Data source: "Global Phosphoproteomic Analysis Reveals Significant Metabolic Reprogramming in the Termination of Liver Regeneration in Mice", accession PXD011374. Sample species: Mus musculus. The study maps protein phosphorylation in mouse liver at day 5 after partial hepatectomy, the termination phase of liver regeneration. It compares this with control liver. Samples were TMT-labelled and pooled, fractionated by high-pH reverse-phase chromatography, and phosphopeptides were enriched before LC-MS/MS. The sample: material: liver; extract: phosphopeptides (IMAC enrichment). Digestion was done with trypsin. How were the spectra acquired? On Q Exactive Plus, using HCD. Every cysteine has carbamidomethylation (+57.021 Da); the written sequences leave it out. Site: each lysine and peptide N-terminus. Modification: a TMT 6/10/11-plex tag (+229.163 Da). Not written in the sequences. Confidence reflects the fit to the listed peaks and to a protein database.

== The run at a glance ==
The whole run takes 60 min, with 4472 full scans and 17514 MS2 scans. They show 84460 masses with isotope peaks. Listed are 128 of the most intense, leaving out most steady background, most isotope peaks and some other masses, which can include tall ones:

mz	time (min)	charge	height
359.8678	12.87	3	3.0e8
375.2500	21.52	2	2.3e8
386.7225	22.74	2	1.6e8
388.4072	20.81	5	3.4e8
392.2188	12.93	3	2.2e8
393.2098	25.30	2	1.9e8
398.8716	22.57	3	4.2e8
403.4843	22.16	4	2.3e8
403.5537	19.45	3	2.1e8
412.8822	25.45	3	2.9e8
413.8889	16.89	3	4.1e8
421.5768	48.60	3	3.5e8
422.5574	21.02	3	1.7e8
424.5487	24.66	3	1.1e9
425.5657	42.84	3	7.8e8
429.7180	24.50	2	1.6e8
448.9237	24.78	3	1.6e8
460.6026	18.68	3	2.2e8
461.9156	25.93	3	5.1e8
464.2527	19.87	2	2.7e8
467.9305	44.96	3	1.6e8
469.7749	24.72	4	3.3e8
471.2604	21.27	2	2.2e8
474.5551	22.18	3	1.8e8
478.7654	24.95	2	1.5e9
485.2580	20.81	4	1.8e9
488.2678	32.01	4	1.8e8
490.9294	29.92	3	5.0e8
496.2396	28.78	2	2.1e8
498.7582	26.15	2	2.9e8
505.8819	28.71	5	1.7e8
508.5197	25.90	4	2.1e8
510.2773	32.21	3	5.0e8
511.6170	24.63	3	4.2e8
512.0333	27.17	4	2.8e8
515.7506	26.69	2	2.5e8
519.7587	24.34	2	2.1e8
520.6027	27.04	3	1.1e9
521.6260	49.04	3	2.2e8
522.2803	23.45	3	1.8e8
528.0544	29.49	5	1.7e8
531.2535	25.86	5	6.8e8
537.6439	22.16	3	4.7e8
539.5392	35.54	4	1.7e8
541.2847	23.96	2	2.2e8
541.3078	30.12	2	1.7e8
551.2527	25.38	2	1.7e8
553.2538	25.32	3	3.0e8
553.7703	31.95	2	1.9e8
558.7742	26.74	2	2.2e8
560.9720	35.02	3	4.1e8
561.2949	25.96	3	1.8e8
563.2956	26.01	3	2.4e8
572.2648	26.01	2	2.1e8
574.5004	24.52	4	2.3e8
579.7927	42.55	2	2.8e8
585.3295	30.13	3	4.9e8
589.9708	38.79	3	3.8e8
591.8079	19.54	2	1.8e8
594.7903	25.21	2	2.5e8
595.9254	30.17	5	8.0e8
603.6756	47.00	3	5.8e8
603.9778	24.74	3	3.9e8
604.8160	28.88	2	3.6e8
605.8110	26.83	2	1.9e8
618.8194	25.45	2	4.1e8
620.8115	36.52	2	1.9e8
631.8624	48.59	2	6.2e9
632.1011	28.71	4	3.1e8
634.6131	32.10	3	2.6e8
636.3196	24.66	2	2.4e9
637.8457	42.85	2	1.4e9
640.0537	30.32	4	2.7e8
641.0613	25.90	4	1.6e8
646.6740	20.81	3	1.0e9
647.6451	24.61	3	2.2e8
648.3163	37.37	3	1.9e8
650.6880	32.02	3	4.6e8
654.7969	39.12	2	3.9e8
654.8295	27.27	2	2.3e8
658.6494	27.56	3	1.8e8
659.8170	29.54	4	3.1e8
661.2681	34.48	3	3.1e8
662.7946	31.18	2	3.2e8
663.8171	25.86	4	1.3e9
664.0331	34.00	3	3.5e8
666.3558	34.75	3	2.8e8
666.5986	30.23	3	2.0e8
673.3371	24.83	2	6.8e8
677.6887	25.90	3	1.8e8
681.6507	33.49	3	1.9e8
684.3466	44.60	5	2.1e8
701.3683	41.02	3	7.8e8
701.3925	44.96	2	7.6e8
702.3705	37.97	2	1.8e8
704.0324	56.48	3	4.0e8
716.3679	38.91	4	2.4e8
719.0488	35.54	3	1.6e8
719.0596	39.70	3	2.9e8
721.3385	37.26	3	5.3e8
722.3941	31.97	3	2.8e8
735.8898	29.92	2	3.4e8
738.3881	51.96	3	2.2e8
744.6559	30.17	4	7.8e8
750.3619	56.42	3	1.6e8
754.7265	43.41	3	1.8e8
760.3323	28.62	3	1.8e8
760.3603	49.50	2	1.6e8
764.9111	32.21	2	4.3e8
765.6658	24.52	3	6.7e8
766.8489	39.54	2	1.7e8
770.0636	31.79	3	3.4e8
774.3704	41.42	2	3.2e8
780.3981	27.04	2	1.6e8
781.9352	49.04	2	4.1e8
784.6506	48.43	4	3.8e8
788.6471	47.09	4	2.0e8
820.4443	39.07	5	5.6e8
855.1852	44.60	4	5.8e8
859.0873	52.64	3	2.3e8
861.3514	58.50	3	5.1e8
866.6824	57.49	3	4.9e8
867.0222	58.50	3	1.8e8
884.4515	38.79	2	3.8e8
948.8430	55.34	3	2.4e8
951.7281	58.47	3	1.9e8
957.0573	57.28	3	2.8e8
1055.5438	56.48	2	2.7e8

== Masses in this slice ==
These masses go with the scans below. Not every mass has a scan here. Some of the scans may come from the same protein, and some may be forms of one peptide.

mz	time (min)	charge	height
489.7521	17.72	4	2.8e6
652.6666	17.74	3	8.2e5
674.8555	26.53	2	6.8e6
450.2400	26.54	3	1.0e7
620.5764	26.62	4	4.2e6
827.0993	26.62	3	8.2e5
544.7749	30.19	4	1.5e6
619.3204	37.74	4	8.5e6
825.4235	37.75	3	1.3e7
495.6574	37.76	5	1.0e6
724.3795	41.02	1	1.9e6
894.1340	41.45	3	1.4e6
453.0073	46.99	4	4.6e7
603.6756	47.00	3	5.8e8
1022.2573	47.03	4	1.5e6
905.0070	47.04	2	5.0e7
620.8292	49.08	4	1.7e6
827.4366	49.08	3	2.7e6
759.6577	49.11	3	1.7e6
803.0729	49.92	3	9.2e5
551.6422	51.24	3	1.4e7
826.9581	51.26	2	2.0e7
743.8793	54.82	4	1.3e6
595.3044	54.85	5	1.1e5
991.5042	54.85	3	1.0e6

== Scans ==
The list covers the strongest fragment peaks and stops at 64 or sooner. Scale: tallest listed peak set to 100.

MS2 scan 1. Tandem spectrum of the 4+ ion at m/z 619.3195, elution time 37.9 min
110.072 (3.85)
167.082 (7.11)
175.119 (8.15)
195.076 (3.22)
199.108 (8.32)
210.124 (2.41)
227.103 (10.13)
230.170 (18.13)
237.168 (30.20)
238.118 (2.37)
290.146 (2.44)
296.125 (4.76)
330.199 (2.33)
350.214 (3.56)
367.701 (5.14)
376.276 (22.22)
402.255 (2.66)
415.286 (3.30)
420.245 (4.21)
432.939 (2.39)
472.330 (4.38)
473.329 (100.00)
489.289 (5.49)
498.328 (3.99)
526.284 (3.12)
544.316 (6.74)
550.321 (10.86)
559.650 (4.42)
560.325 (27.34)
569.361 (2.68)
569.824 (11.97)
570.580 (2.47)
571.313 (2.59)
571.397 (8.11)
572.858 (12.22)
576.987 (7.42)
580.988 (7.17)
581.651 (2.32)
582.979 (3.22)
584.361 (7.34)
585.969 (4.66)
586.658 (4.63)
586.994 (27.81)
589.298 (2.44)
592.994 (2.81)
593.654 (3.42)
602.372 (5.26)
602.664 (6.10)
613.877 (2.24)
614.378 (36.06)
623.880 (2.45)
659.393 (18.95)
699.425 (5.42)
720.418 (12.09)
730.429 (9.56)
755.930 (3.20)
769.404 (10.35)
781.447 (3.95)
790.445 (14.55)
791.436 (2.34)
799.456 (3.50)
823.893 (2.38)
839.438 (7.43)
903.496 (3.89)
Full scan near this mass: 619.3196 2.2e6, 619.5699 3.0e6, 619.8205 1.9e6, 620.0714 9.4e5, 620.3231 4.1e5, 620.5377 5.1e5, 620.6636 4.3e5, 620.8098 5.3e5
Annotation:
m/z 199.108: int PE-CO
m/z 227.103: int PE
m/z 230.170: intact tag
m/z 237.168: y2 2+
m/z 350.214: y4 2+
m/z 376.276: y1
m/z 402.255: b2
m/z 415.286: int GK
m/z 420.245: y6-H3PO4 2+
m/z 473.329: y2
m/z 489.289: b3
m/z 526.284: y8-H3PO4 2+
m/z 560.325: b4
m/z 572.858: b8 2+
m/z 584.361: y3-H2O
m/z 602.372: y3
m/z 614.378: b9-H3PO4 2+
m/z 659.393: b5
m/z 699.425: y4
m/z 720.418: b11-H3PO4 2+
m/z 730.429: b6
m/z 755.930: b12-H3PO4 2+
m/z 769.404: b11 2+
m/z 839.438: b13-H3PO4 2+
Proposed sequence: TASAVAGKT[Phospho]PDAS[Phospho]PEPK
Estimated confidence: 99%
Protein: 26S proteasome non-ATPase regulatory subunit 1 (Psmd1, Q3TXS7)

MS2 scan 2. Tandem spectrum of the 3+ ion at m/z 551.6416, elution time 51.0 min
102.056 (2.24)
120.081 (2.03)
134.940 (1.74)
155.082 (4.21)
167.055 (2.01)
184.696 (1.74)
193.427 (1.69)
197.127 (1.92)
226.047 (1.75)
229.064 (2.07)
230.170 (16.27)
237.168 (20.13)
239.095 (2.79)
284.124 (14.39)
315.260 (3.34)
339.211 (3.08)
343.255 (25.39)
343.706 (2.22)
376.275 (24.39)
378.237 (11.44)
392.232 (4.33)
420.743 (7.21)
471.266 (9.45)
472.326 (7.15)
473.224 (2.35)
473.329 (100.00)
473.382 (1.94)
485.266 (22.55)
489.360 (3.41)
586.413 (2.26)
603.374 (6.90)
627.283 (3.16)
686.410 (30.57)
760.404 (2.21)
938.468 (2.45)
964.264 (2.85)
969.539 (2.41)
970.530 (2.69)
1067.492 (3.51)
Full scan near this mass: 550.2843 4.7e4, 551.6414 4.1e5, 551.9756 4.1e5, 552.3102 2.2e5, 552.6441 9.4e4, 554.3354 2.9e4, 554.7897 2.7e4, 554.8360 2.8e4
Annotation:
m/z 102.056: E immonium
m/z 155.082: int PG
m/z 230.170: intact tag
m/z 237.168: y2 2+
m/z 284.124: int PGE
m/z 315.260: a1
m/z 343.255: b1
m/z 376.275: y1
m/z 473.329: y2
m/z 586.413: y3
m/z 603.374: b3
m/z 686.410: b4-H3PO4
m/z 938.468: b6
m/z 1067.492: b7
Proposed sequence: IPYT[Phospho]PGEIPK
Estimated confidence: 99%
Protein: UDP-glucose 6-dehydrogenase (Ugdh, O70475)

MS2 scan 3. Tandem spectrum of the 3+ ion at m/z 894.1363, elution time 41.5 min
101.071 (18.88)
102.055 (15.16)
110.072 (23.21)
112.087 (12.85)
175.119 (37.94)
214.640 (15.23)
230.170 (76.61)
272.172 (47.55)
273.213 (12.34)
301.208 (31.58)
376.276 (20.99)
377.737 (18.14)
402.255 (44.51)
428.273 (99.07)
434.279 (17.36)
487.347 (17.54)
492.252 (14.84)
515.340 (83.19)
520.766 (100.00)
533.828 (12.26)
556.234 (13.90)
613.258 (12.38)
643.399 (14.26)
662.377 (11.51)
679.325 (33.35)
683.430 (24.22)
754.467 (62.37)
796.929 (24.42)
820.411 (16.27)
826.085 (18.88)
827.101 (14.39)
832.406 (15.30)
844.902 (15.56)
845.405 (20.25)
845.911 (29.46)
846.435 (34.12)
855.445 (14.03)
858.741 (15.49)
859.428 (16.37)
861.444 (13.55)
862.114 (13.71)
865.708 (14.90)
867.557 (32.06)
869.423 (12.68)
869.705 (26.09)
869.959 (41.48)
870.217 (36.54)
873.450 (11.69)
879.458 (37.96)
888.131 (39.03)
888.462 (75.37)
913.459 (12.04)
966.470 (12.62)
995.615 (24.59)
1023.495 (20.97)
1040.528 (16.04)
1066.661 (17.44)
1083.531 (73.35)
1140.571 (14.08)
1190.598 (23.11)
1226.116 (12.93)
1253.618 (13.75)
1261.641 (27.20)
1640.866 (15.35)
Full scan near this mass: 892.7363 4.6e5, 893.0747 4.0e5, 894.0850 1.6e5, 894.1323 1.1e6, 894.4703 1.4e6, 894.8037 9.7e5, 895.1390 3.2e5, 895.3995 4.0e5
Annotation:
m/z 101.071: Q immonium
m/z 102.055: E immonium
m/z 112.087: R-NH3 immonium
m/z 175.119: y1
m/z 214.640: y3 2+
m/z 230.170: intact tag
m/z 272.172: y2
m/z 273.213: a1
m/z 301.208: b1
m/z 402.255: b2
m/z 428.273: y3
m/z 487.347: a3
m/z 492.252: y9 2+
m/z 515.340: b3
m/z 520.766: y10 2+
m/z 556.234: int PGTGQD
m/z 679.325: y13 2+
m/z 683.430: b5
m/z 754.467: b6
m/z 867.557: b7
m/z 869.423: y8-NH3
m/z 888.131: precursor-H2O 3+
m/z 888.462: precursor-NH3 3+
m/z 966.470: y9-NH3
m/z 995.615: b8
m/z 1023.495: y10-NH3
m/z 1040.528: y10
m/z 1083.531: y21 2+
m/z 1190.598: y23 2+
m/z 1640.866: b14
Proposed sequence: ATIPAALQAQESTEGPGTGQDRPR
Estimated confidence: 99%
Protein: Sterol 26-hydroxylase, mitochondrial (Cyp27a1, Q9DBG1)

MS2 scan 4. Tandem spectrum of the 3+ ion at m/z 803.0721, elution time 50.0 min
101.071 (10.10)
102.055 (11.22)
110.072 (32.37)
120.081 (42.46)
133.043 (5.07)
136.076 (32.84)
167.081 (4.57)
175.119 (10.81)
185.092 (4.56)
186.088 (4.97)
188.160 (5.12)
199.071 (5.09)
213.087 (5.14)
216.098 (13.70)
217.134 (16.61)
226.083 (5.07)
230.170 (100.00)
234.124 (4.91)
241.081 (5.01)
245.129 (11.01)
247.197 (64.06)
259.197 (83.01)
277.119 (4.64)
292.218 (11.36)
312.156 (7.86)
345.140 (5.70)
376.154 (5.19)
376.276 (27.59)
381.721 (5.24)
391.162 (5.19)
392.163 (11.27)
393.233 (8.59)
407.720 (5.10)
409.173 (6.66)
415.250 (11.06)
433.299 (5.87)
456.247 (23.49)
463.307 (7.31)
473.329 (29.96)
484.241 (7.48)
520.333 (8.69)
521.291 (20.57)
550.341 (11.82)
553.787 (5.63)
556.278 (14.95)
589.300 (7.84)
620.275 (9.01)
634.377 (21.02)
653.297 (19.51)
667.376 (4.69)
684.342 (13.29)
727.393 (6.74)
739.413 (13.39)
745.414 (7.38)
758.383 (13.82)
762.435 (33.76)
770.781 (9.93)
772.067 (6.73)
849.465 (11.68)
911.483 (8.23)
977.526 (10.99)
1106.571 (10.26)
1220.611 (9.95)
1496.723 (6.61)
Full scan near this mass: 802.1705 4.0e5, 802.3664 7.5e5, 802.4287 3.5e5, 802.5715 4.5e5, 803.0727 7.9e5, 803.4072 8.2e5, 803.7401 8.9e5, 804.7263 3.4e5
Annotation: no ion series assigned
Proposed sequence: none found

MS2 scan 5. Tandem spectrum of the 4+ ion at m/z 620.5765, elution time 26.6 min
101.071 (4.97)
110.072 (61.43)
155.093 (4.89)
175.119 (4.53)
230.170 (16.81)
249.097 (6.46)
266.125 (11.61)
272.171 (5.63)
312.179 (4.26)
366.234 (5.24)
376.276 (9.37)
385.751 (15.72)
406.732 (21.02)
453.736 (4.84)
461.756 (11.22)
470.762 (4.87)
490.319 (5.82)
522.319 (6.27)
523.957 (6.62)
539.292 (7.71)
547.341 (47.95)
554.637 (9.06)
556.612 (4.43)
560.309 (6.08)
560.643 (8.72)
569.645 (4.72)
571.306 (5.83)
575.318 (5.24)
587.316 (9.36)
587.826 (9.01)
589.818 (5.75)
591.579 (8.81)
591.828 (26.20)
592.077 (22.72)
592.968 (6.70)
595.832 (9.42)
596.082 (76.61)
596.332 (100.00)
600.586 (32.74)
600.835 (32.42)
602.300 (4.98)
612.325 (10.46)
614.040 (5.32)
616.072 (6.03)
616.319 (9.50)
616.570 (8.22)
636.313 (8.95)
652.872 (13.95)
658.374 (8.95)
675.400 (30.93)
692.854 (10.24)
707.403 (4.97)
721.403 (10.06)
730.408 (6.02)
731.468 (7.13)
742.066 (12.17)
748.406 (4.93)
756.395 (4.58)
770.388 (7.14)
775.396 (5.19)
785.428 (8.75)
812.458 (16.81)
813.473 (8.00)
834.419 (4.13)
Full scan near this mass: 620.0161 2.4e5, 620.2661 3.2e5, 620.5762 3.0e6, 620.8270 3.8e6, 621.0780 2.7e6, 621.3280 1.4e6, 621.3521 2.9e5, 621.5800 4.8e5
Annotation:
m/z 101.071: Q immonium
m/z 110.072: H immonium
m/z 230.170: intact tag
m/z 266.125: int HQ
m/z 376.276: y1
m/z 385.751: b3-H3PO4 2+
m/z 406.732: y5 2+
m/z 470.762: y6 2+
m/z 490.319: y2
m/z 539.292: y7 2+
m/z 547.341: y3
m/z 556.612: b11 3+
m/z 587.316: y8-NH3 2+
m/z 595.832: y8 2+
m/z 596.082: precursor-H3PO4 4+
m/z 596.332: b8-H3PO4 2+
m/z 602.300: b12 3+
m/z 616.072: precursor-H2O 4+
m/z 616.319: precursor-NH3 4+
m/z 616.570: precursor-NH3 4+ M+1
m/z 636.313: b8-H2O 2+
m/z 652.872: b9-H3PO4 2+
m/z 658.374: y4-NH3
m/z 675.400: y4
m/z 692.854: b9-H2O 2+
m/z 721.403: b10-H3PO4 2+
m/z 770.388: b10 2+
m/z 785.428: b11-H3PO4 2+
m/z 812.458: y5
m/z 834.419: b11 2+
Proposed sequence: KNS[Phospho]GGGYSIHQHQGNK
Estimated confidence: 85%
Alternative assignments: KNSGGGYS[Phospho]IHQHQGNK (prob. 10%)
The doubt is over which residue is modified.
Protein: Arf-GAP with SH3 domain, ANK repeat and PH domain-containing protein 3 (Asap3, Q5U464)

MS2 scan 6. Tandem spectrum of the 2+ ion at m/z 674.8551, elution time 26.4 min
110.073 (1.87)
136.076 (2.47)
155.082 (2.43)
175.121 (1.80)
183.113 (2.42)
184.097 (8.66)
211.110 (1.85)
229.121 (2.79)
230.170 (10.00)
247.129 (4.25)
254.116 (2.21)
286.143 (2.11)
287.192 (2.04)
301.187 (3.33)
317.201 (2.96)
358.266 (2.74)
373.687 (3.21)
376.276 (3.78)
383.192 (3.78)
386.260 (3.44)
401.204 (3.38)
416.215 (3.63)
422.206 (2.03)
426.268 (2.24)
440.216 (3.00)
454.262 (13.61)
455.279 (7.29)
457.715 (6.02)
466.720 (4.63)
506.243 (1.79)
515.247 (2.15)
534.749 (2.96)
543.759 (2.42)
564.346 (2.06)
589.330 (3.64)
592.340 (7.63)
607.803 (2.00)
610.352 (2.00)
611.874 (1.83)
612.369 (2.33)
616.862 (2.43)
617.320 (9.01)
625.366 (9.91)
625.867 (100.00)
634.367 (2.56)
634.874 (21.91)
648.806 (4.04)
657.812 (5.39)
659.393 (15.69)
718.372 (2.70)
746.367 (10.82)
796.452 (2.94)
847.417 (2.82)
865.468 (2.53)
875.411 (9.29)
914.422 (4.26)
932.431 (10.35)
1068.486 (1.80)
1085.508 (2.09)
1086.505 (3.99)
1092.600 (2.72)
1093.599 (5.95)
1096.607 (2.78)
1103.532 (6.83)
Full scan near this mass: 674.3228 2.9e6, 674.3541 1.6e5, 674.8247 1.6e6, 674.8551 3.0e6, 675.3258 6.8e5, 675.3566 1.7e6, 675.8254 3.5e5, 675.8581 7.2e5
Annotation:
m/z 110.073: H immonium
m/z 230.170: intact tag
m/z 287.192: b1
m/z 358.266: a2
m/z 376.276: y1
m/z 386.260: b2
m/z 455.279: b3-H3PO4
m/z 592.340: b4-H3PO4
m/z 625.867: precursor-H3PO4 2+
m/z 659.393: y4
m/z 796.452: y5
m/z 865.468: y6-H3PO4
Proposed sequence: GVS[Phospho]HPGEK
Estimated confidence: 99%
Protein: Leucine-rich repeat flightless-interacting protein 1 (Lrrfip1, Q3UZ39)

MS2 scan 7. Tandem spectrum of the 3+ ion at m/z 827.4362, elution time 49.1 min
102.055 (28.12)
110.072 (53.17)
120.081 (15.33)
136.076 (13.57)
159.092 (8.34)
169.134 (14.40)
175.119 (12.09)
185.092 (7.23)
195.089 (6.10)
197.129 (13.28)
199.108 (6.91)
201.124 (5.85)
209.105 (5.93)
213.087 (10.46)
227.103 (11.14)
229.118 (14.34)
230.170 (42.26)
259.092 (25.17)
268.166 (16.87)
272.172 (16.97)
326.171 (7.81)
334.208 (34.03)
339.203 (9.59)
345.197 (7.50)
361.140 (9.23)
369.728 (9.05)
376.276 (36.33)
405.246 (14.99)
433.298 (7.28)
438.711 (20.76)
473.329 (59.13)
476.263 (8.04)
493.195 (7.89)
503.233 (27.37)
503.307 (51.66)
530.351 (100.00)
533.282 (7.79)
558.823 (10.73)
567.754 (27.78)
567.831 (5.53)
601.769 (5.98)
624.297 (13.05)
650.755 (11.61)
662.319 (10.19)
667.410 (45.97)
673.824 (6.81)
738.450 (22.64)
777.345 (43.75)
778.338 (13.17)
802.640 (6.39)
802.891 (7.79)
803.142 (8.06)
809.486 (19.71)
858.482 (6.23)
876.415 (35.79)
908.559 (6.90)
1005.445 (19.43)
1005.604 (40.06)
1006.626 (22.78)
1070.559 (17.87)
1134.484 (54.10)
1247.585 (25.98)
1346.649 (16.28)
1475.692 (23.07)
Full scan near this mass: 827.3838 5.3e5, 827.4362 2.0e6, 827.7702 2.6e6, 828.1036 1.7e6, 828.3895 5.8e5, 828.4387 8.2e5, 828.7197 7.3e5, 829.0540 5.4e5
Annotation:
m/z 102.055: E immonium
m/z 110.072: H immonium
m/z 169.134: int PV-CO
m/z 195.089: int HG
m/z 197.129: int PV
m/z 199.108: int EP-CO
m/z 201.124: int VE-CO
m/z 209.105: int AH
m/z 227.103: int EP
m/z 229.118: int VE
m/z 230.170: intact tag
m/z 259.092: int EE
m/z 268.166: int PVA
m/z 326.171: int VEP
m/z 334.208: y4 2+
m/z 339.203: int PVAA
m/z 345.197: b1
m/z 369.728: y5 2+
m/z 376.276: y1
m/z 405.246: y6 2+
m/z 473.329: y2
m/z 476.263: int PVAAH
m/z 503.307: y8 2+
m/z 530.351: y3
m/z 533.282: b3
m/z 558.823: y9-H2O 2+
m/z 567.831: y9 2+
m/z 662.319: b4
m/z 667.410: y4
m/z 738.450: y5
m/z 777.345: b5
m/z 809.486: y6
m/z 876.415: b6
m/z 908.559: y7
m/z 1005.445: b7
m/z 1005.604: y8
m/z 1247.585: b9
m/z 1346.649: b10
m/z 1475.692: b11
Proposed sequence: DTSEDVEELVEPVAAHGPK
Estimated confidence: 99%
Protein: 26S proteasome non-ATPase regulatory subunit 1 (Psmd1, Q3TXS7)

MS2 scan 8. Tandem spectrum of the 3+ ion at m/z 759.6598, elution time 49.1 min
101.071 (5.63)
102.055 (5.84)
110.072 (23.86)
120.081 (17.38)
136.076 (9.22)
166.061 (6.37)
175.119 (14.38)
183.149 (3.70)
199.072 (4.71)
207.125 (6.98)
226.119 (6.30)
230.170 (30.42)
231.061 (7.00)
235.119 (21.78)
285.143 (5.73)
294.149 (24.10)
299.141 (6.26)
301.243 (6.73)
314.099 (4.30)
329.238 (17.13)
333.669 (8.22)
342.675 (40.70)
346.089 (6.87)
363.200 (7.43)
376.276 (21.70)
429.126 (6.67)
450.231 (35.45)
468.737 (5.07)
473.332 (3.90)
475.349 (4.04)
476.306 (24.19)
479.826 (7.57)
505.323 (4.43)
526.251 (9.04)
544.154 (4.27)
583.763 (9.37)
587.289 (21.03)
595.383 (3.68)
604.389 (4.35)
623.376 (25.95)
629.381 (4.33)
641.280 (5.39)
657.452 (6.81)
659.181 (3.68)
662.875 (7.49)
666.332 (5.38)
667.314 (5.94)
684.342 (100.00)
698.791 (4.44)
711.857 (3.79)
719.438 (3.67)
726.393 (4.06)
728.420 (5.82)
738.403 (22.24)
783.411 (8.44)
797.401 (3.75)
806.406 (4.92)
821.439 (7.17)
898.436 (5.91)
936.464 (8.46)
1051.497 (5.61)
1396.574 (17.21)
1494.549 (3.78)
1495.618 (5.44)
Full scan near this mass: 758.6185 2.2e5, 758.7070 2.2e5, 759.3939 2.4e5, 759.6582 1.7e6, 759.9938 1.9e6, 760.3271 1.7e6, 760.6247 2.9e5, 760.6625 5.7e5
Annotation:
m/z 110.072: H immonium
m/z 120.081: F immonium
m/z 175.119: y1
m/z 207.125: int PH-CO
m/z 230.170: intact tag
m/z 231.061: int DD
m/z 235.119: int PH
m/z 285.143: y5-H2O 2+
m/z 294.149: y5 2+
m/z 301.243: a1
m/z 329.238: b1
m/z 333.669: y6-H2O 2+
m/z 342.675: y6 2+
m/z 346.089: int DDD
m/z 363.200: y3
m/z 450.231: y4
m/z 476.306: b2
m/z 587.289: y5
m/z 595.383: a3
m/z 623.376: b3
m/z 666.332: y6-H2O
m/z 667.314: y6-NH3
m/z 684.342: y6
m/z 738.403: b4
m/z 783.411: y7
m/z 821.439: b5-H3PO4
m/z 898.436: y8
m/z 936.464: b6-H3PO4
m/z 1051.497: b7-H3PO4
m/z 1396.574: b10-H3PO4
m/z 1494.549: b10
Proposed sequence: VFFDT[Phospho]DDDDDVPHSTSR
Estimated confidence: 99%
Protein: E3 ubiquitin-protein ligase Praja-1 (Pja1, O55176)

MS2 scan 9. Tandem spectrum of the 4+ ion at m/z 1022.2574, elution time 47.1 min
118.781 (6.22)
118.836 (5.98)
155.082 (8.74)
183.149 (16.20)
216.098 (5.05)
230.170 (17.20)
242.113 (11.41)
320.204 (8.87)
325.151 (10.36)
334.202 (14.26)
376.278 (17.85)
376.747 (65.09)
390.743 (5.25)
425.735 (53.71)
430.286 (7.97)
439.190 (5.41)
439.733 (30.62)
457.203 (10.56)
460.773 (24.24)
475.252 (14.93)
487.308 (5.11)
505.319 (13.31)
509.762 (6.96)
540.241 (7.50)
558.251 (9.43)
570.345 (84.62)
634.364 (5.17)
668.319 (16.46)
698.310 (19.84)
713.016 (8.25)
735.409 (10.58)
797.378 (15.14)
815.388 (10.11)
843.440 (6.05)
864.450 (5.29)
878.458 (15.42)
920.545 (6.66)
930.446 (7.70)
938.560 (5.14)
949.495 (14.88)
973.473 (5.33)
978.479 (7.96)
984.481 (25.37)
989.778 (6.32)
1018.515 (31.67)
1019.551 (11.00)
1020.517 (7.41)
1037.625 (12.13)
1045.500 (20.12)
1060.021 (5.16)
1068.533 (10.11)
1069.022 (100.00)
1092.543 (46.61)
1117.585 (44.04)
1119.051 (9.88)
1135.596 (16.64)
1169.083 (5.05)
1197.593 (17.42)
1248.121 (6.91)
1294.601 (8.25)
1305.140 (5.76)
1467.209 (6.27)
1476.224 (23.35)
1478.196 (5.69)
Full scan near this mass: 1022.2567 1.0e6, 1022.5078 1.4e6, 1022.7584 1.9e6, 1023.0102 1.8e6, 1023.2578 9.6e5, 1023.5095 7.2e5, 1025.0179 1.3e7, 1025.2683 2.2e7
Annotation:
m/z 155.082: int PG
m/z 216.098: int TN
m/z 230.170: intact tag
m/z 242.113: int PGS
m/z 376.278: y1
m/z 430.286: b2
m/z 457.203: int PGSTN
m/z 487.308: b3
m/z 505.319: y2
m/z 558.251: int PGSTNT
m/z 570.345: b4-H3PO4
m/z 634.364: y3
m/z 668.319: b4
m/z 713.016: y15 3+
m/z 735.409: y4
m/z 843.440: int PGSEKD
m/z 864.450: y5
m/z 878.458: b6
m/z 938.560: b8-H3PO4
m/z 949.495: b7
m/z 984.481: y24 3+
m/z 1018.515: b8-H2O
m/z 1037.625: b9-H3PO4
m/z 1060.021: y15-H2O 2+
m/z 1069.022: y15 2+
m/z 1092.543: y7
m/z 1117.585: b9-H2O
m/z 1135.596: b9
m/z 1169.083: y17 2+
m/z 1197.593: y18 2+
m/z 1248.121: y19 2+
m/z 1294.601: y9
m/z 1305.140: y20 2+
m/z 1467.209: y24-H2O 2+
m/z 1476.224: y24 2+
Proposed sequence: TVGT[Phospho]PIASVPGSTNTGTVPGSEKDSDPMETEEK
Estimated confidence: 98%
Protein: 26S proteasome non-ATPase regulatory subunit 1 (Psmd1, Q3TXS7)

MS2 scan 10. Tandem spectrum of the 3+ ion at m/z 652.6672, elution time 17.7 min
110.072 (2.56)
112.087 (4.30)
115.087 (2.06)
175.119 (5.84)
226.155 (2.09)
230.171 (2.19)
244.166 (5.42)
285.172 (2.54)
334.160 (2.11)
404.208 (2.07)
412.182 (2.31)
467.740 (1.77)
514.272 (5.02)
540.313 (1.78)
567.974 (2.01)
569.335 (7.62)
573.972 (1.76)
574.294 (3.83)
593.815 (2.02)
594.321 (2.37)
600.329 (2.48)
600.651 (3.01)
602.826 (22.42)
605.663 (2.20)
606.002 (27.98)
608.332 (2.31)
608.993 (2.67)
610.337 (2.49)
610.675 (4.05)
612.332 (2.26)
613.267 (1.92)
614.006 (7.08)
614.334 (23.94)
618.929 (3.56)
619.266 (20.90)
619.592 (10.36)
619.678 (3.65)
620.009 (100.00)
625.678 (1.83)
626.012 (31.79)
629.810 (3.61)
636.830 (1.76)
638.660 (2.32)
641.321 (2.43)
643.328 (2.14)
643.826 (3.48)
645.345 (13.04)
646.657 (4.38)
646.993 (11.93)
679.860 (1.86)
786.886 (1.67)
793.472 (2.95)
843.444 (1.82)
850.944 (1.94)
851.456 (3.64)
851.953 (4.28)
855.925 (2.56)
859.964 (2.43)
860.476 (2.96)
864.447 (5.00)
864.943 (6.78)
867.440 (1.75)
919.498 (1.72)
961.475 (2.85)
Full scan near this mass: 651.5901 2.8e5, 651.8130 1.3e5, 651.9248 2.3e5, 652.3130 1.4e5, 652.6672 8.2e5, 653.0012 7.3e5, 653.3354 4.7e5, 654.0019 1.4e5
Annotation:
m/z 110.072: H immonium
m/z 112.087: R-NH3 immonium
m/z 175.119: y1
m/z 230.171: intact tag
m/z 285.172: b4-H3PO4 2+
m/z 334.160: b4 2+
m/z 467.740: b7 2+
m/z 514.272: y6
m/z 569.335: b4-H3PO4
m/z 620.009: precursor-H3PO4 3+
m/z 636.830: y14-NH3 2+
m/z 645.345: y14 2+
m/z 646.657: precursor-H2O 3+
m/z 646.993: precursor-NH3 3+
m/z 679.860: y15-H3PO4 2+
m/z 864.447: y9
Proposed sequence: GGRS[Phospho]PAVASGHRPGAGGR
Estimated confidence: 90%
Protein: Intracellular hyaluronan-binding protein 4 (Habp4, Q9JKS5)

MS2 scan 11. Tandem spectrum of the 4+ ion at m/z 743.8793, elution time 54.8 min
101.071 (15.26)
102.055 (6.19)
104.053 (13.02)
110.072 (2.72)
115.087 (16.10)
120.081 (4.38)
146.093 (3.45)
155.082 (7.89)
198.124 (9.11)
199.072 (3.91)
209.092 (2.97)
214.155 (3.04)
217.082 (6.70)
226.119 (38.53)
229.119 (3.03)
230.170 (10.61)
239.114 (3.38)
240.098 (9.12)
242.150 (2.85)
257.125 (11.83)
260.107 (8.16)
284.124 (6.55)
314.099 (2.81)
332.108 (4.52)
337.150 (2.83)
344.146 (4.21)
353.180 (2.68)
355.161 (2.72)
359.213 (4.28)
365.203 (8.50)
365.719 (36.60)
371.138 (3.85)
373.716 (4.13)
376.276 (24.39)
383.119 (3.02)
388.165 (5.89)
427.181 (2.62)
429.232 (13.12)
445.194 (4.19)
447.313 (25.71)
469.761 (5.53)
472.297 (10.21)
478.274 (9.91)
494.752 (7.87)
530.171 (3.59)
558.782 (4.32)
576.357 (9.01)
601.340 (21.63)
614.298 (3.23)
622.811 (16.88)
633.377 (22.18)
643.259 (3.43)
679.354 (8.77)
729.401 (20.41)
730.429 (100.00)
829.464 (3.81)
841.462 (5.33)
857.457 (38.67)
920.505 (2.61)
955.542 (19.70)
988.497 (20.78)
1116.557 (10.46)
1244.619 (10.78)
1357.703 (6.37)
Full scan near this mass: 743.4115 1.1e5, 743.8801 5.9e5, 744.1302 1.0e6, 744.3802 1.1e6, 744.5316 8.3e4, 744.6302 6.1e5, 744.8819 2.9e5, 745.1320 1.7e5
Annotation:
m/z 101.071: Q immonium
m/z 102.055: E immonium
m/z 104.053: M immonium
m/z 155.082: int PG
m/z 198.124: int PQ-CO
m/z 199.072: int DT-H2O
m/z 214.155: int QI-CO
m/z 217.082: int DT
m/z 226.119: int PQ
m/z 229.119: int LD
m/z 230.170: intact tag
m/z 242.150: int QI
m/z 257.125: int QQ
m/z 260.107: int QM
m/z 284.124: int PGE
m/z 314.099: int DDT-H2O
m/z 332.108: int DDT
m/z 337.150: int EPQ-H2O
m/z 344.146: int LDD
m/z 355.161: int EPQ
m/z 359.213: b1
m/z 365.719: y5 2+
m/z 376.276: y1
m/z 388.165: int QQM
m/z 445.194: int LDDT
m/z 447.313: y2
m/z 469.761: y7-NH3 2+
m/z 472.297: b2
m/z 478.274: y7 2+
m/z 576.357: y3
m/z 601.340: b3
m/z 633.377: y4
m/z 729.401: b4
m/z 730.429: y5
m/z 829.464: a5
m/z 841.462: y6-NH3
m/z 857.457: b5
m/z 955.542: y7
m/z 988.497: b6
m/z 1116.557: b7
m/z 1244.619: b8
m/z 1357.703: b9
Proposed sequence: ELEQQMQQILDDTSEPQPGEAK
Estimated confidence: 99%
Protein: Carnitine O-palmitoyltransferase 1, liver isoform (Cpt1a, P97742)

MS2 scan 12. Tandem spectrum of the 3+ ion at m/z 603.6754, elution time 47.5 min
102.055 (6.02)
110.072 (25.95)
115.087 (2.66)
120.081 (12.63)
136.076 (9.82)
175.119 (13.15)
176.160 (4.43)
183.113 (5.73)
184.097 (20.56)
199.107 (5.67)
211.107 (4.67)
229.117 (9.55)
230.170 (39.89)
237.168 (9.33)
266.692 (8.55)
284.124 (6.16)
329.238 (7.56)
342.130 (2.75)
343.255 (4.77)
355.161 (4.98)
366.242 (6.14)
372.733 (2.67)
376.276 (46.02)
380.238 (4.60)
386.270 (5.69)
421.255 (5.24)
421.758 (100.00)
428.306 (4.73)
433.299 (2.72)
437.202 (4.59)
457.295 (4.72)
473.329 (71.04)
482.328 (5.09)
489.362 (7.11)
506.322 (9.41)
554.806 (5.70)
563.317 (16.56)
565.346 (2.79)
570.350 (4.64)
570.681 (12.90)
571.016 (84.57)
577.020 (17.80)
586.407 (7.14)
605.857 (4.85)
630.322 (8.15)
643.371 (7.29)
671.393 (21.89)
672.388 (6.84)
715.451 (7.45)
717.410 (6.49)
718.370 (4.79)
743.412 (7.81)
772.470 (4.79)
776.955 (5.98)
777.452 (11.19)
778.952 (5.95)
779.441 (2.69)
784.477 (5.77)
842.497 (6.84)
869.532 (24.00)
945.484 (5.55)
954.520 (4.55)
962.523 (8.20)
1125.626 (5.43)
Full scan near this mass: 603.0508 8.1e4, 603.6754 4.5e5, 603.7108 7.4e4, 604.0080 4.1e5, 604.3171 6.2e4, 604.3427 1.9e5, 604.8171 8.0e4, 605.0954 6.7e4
Against scan 2, the neutral mass is about 156.10 Da heavier. Shared peaks include scan 2's y1, y2, y2 2+ and y3.
Annotation:
m/z 102.055: E immonium
m/z 136.076: Y immonium
m/z 230.170: intact tag
m/z 237.168: y2 2+
m/z 284.124: int PGE
m/z 376.276: y1
m/z 380.238: b4 2+
m/z 386.270: b1
m/z 421.758: b5-H3PO4 2+
m/z 473.329: y2
m/z 482.328: b2-NH3
m/z 563.317: b8-H3PO4 2+
m/z 571.016: precursor-H3PO4 3+
m/z 586.407: y3
m/z 715.451: y4
m/z 772.470: y5
m/z 842.497: b5-H3PO4
m/z 869.532: y6
m/z 1125.626: b8-H3PO4
Proposed sequence: RIPYT[Phospho]PGEIPK
Estimated confidence: 99%
Protein: UDP-glucose 6-dehydrogenase (Ugdh, O70475)

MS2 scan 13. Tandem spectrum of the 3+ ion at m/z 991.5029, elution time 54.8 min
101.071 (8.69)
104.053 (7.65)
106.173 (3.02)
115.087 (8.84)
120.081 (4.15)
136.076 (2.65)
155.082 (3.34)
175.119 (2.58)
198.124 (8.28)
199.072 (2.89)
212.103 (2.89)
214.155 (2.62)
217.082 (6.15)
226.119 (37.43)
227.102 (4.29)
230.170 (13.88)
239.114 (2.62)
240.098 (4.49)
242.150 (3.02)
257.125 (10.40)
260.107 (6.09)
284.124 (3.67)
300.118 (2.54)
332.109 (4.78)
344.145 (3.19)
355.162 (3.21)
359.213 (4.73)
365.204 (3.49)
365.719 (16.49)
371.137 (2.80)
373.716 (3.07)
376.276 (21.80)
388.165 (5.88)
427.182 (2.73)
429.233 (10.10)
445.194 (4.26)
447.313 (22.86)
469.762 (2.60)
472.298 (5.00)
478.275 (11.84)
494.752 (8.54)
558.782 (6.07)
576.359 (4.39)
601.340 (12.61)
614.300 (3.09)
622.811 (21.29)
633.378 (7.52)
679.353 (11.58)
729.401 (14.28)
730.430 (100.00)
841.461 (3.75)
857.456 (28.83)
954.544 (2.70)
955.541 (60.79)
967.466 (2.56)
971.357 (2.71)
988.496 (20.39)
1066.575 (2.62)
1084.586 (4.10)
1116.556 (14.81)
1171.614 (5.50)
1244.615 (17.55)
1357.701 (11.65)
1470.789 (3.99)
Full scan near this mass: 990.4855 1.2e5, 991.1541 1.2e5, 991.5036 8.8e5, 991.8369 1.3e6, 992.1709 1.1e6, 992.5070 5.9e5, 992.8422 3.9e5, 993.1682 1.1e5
Same neutral mass as scan 11, in a different charge state and at about the same time. Recurring here: that scan's y1, y2, y3, y4, y5, y5 2+, y7 and y7 2+.
Annotation:
m/z 101.071: Q immonium
m/z 104.053: M immonium
m/z 155.082: int PG
m/z 198.124: int PQ-CO
m/z 199.072: int DT-H2O
m/z 214.155: int QI-CO
m/z 217.082: int DT
m/z 226.119: int PQ
m/z 227.102: int EP
m/z 230.170: intact tag
m/z 242.150: int QI
m/z 257.125: int QQ
m/z 260.107: int QM
m/z 284.124: int PGE
m/z 332.109: int DDT
m/z 344.145: int LDD
m/z 355.162: int EPQ
m/z 359.213: b1
m/z 365.719: y5 2+
m/z 376.276: y1
m/z 388.165: int QQM
m/z 445.194: int LDDT
m/z 447.313: y2
m/z 469.762: y7-NH3 2+
m/z 472.298: b2
m/z 478.275: y7 2+
m/z 576.359: y3
m/z 601.340: b3
m/z 633.378: y4
m/z 729.401: b4
m/z 730.430: y5
m/z 841.461: y6-NH3
m/z 857.456: b5
m/z 955.541: y7
m/z 988.496: b6
m/z 1066.575: y8-H2O
m/z 1084.586: y8
m/z 1116.556: b7
m/z 1171.614: y9
m/z 1244.615: b8
m/z 1357.701: b9
m/z 1470.789: b10
Proposed sequence: ELEQQMQQILDDTSEPQPGEAK
Estimated confidence: 99%
Protein: Carnitine O-palmitoyltransferase 1, liver isoform (Cpt1a, P97742)

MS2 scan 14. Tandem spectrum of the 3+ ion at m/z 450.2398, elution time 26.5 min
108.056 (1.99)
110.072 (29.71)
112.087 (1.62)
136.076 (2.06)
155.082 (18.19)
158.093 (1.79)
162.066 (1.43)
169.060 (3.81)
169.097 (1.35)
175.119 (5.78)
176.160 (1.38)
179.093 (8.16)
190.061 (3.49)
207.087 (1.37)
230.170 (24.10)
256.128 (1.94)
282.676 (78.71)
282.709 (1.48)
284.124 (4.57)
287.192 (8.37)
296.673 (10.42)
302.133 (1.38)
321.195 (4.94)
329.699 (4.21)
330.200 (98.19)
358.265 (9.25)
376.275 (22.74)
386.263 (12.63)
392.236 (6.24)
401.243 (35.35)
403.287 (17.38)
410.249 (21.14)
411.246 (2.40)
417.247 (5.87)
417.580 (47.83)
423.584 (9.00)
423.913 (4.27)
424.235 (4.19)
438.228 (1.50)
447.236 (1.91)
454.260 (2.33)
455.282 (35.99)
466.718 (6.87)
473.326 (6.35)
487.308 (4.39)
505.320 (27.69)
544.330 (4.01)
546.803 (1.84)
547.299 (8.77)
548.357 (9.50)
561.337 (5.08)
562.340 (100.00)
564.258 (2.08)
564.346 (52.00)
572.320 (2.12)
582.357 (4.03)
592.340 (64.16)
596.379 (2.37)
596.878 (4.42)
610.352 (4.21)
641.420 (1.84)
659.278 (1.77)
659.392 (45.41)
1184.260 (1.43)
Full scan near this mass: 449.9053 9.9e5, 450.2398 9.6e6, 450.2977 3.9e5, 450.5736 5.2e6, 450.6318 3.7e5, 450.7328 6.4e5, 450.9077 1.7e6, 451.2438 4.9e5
The same neutral mass as scan 6, in a different charge state and at about the same time. Recurring here: scan 6's b1, b2, y1 and y4.
Annotation:
m/z 110.072: H immonium
m/z 155.082: int PG
m/z 230.170: intact tag
m/z 284.124: int PGE
m/z 287.192: b1
m/z 296.673: b4-H3PO4 2+
m/z 321.195: y4-H2O 2+
m/z 330.200: y4 2+
m/z 358.265: a2
m/z 376.275: y1
m/z 386.263: b2
m/z 417.580: precursor-H3PO4 3+
m/z 438.228: b7-H3PO4 2+
m/z 455.282: b3-H3PO4
m/z 487.308: y2-H2O
m/z 505.320: y2
m/z 544.330: y3-H2O
m/z 562.340: y3
m/z 592.340: b4-H3PO4
m/z 659.392: y4
Proposed sequence: GVS[Phospho]HPGEK
Estimated confidence: 99%
Protein: Leucine-rich repeat flightless-interacting protein 1 (Lrrfip1, Q3UZ39)

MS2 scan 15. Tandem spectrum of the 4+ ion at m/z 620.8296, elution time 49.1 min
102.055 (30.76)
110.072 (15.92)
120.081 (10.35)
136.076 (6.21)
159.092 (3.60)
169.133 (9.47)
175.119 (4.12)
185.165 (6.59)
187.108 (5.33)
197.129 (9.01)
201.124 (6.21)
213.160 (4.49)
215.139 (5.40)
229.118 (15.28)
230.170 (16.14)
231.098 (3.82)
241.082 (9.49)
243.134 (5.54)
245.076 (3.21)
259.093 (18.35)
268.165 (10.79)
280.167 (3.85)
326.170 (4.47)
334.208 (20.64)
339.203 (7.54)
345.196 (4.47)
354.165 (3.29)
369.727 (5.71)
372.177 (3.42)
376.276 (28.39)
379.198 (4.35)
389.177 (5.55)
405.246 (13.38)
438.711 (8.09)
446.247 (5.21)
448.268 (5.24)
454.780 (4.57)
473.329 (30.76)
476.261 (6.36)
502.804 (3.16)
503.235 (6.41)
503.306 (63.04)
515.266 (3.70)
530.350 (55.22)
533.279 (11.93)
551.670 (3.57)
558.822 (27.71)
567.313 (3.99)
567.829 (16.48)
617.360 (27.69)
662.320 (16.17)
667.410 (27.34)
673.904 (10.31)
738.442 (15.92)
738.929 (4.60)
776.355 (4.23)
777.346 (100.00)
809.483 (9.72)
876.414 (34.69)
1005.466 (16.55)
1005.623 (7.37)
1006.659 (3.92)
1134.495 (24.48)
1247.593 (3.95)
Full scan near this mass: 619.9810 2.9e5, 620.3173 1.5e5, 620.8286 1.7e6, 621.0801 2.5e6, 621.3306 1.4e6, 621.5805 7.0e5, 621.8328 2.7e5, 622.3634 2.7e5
The same neutral mass as scan 7, in a different charge state and at about the same time. Shared peaks include that scan's y4, y4 2+, y5, y5 2+, y6, y6 2+, y8 2+ and y9 2+.
Annotation:
m/z 102.055: E immonium
m/z 110.072: H immonium
m/z 169.133: int PV-CO
m/z 185.165: int LV-CO
m/z 197.129: int PV
m/z 201.124: int VE-CO
m/z 213.160: int LV
m/z 215.139: int EL-CO
m/z 229.118: int VE
m/z 230.170: intact tag
m/z 231.098: int EE-CO
m/z 241.082: int EE-H2O
m/z 243.134: int EL
m/z 245.076: int ED
m/z 259.093: int EE
m/z 268.165: int PVA
m/z 326.170: int VEP
m/z 334.208: y4 2+
m/z 339.203: int PVAA
m/z 345.196: b1
m/z 354.165: int EEL-H2O
m/z 369.727: y5 2+
m/z 372.177: int EEL
m/z 376.276: y1
m/z 405.246: y6 2+
m/z 446.247: b2
m/z 454.780: y7 2+
m/z 473.329: y2
m/z 476.261: int PVAAH
m/z 503.306: y8 2+
m/z 515.266: b3-H2O
m/z 530.350: y3
m/z 533.279: b3
m/z 558.822: y9-H2O 2+
m/z 567.829: y9 2+
m/z 617.360: y10 2+
m/z 662.320: b4
m/z 667.410: y4
m/z 673.904: y11 2+
m/z 738.442: y5
m/z 777.346: b5
m/z 809.483: y6
m/z 876.414: b6
m/z 1005.466: b7
m/z 1134.495: b8
m/z 1247.593: b9
Proposed sequence: DTSEDVEELVEPVAAHGPK
Estimated confidence: 99%
Protein: 26S proteasome non-ATPase regulatory subunit 1 (Psmd1, Q3TXS7)

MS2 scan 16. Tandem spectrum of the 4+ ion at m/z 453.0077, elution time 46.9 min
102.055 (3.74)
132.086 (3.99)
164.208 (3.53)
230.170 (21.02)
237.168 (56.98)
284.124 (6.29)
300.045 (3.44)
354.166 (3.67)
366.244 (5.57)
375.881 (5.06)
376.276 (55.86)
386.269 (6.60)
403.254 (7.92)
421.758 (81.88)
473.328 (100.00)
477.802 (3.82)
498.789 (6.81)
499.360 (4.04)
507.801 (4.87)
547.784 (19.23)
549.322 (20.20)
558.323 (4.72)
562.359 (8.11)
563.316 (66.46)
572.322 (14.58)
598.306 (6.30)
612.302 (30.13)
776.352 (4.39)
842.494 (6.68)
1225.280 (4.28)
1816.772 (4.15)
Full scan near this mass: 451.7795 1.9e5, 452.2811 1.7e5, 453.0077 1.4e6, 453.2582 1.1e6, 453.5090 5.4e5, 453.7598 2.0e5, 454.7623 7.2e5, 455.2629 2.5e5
Same neutral mass as scan 12, in a different charge state. The peaks in common include that scan's b1, y1, y2 and y2 2+.
Annotation:
m/z 102.055: E immonium
m/z 230.170: intact tag
m/z 237.168: y2 2+
m/z 284.124: int PGE
m/z 376.276: y1
m/z 386.269: b1
m/z 421.758: b5-H3PO4 2+
m/z 473.328: y2
m/z 499.360: b2
m/z 547.784: b7 2+
m/z 558.323: y8-H3PO4 2+
m/z 563.316: b8-H3PO4 2+
m/z 598.306: y8-H2O 2+
m/z 612.302: b8 2+
Proposed sequence: RIPYT[Phospho]PGEIPK
Estimated confidence: 99%
Protein: UDP-glucose 6-dehydrogenase (Ugdh, O70475)

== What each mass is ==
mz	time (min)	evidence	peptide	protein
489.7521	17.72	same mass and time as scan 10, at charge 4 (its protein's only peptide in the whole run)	GGRS[Phospho]PAVASGHRPGAGGR	Habp4 (rests on one peptide)
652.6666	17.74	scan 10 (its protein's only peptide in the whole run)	GGRS[Phospho]PAVASGHRPGAGGR	Habp4 (rests on one peptide)
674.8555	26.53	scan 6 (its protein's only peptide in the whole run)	GVS[Phospho]HPGEK	Lrrfip1 (rests on one peptide)
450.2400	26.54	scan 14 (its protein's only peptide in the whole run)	GVS[Phospho]HPGEK	Lrrfip1 (rests on one peptide)
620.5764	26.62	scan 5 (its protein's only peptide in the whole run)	KNS[Phospho]GGGYSIHQHQGNK (site uncertain)	Asap3 (rests on one peptide)
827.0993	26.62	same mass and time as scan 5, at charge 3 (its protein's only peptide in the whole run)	KNS[Phospho]GGGYSIHQHQGNK (site uncertain)	Asap3 (rests on one peptide)
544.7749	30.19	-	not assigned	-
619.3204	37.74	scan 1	TASAVAGKT[Phospho]PDAS[Phospho]PEPK	Psmd1
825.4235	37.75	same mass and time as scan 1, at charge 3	TASAVAGKT[Phospho]PDAS[Phospho]PEPK	Psmd1
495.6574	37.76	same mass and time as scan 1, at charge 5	TASAVAGKT[Phospho]PDAS[Phospho]PEPK	Psmd1
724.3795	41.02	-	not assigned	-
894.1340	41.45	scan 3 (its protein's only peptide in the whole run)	ATIPAALQAQESTEGPGTGQDRPR	Cyp27a1 (rests on one peptide)
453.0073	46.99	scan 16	RIPYT[Phospho]PGEIPK	Ugdh
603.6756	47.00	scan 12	RIPYT[Phospho]PGEIPK	Ugdh
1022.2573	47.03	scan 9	TVGT[Phospho]PIASVPGSTNTGTVPGSEKDSDPMETEEK	Psmd1
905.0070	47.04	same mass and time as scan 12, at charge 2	RIPYT[Phospho]PGEIPK	Ugdh
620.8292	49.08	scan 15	DTSEDVEELVEPVAAHGPK	Psmd1
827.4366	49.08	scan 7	DTSEDVEELVEPVAAHGPK	Psmd1
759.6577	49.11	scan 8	VFFDT[Phospho]DDDDDVPHSTSR	Pja1
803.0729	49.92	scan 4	not assigned	-
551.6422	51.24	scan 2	IPYT[Phospho]PGEIPK	Ugdh
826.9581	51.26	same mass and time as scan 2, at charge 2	IPYT[Phospho]PGEIPK	Ugdh
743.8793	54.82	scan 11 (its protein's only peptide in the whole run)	ELEQQMQQILDDTSEPQPGEAK	Cpt1a (rests on one peptide)
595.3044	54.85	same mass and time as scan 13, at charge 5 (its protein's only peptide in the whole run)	ELEQQMQQILDDTSEPQPGEAK	Cpt1a (rests on one peptide)
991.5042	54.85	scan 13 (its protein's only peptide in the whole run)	ELEQQMQQILDDTSEPQPGEAK	Cpt1a (rests on one peptide)

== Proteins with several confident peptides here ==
- Scans 1, 7, 9 and 15: 3 peptides of 26S proteasome non-ATPase regulatory subunit 1 (Psmd1, Q3TXS7). These scans cover residues 270-319 and 916-934 of its 953 residues.
- Scans 2, 12 and 16: 2 peptides of UDP-glucose 6-dehydrogenase (Ugdh, O70475). These scans cover residues 470-480 of its 493 residues.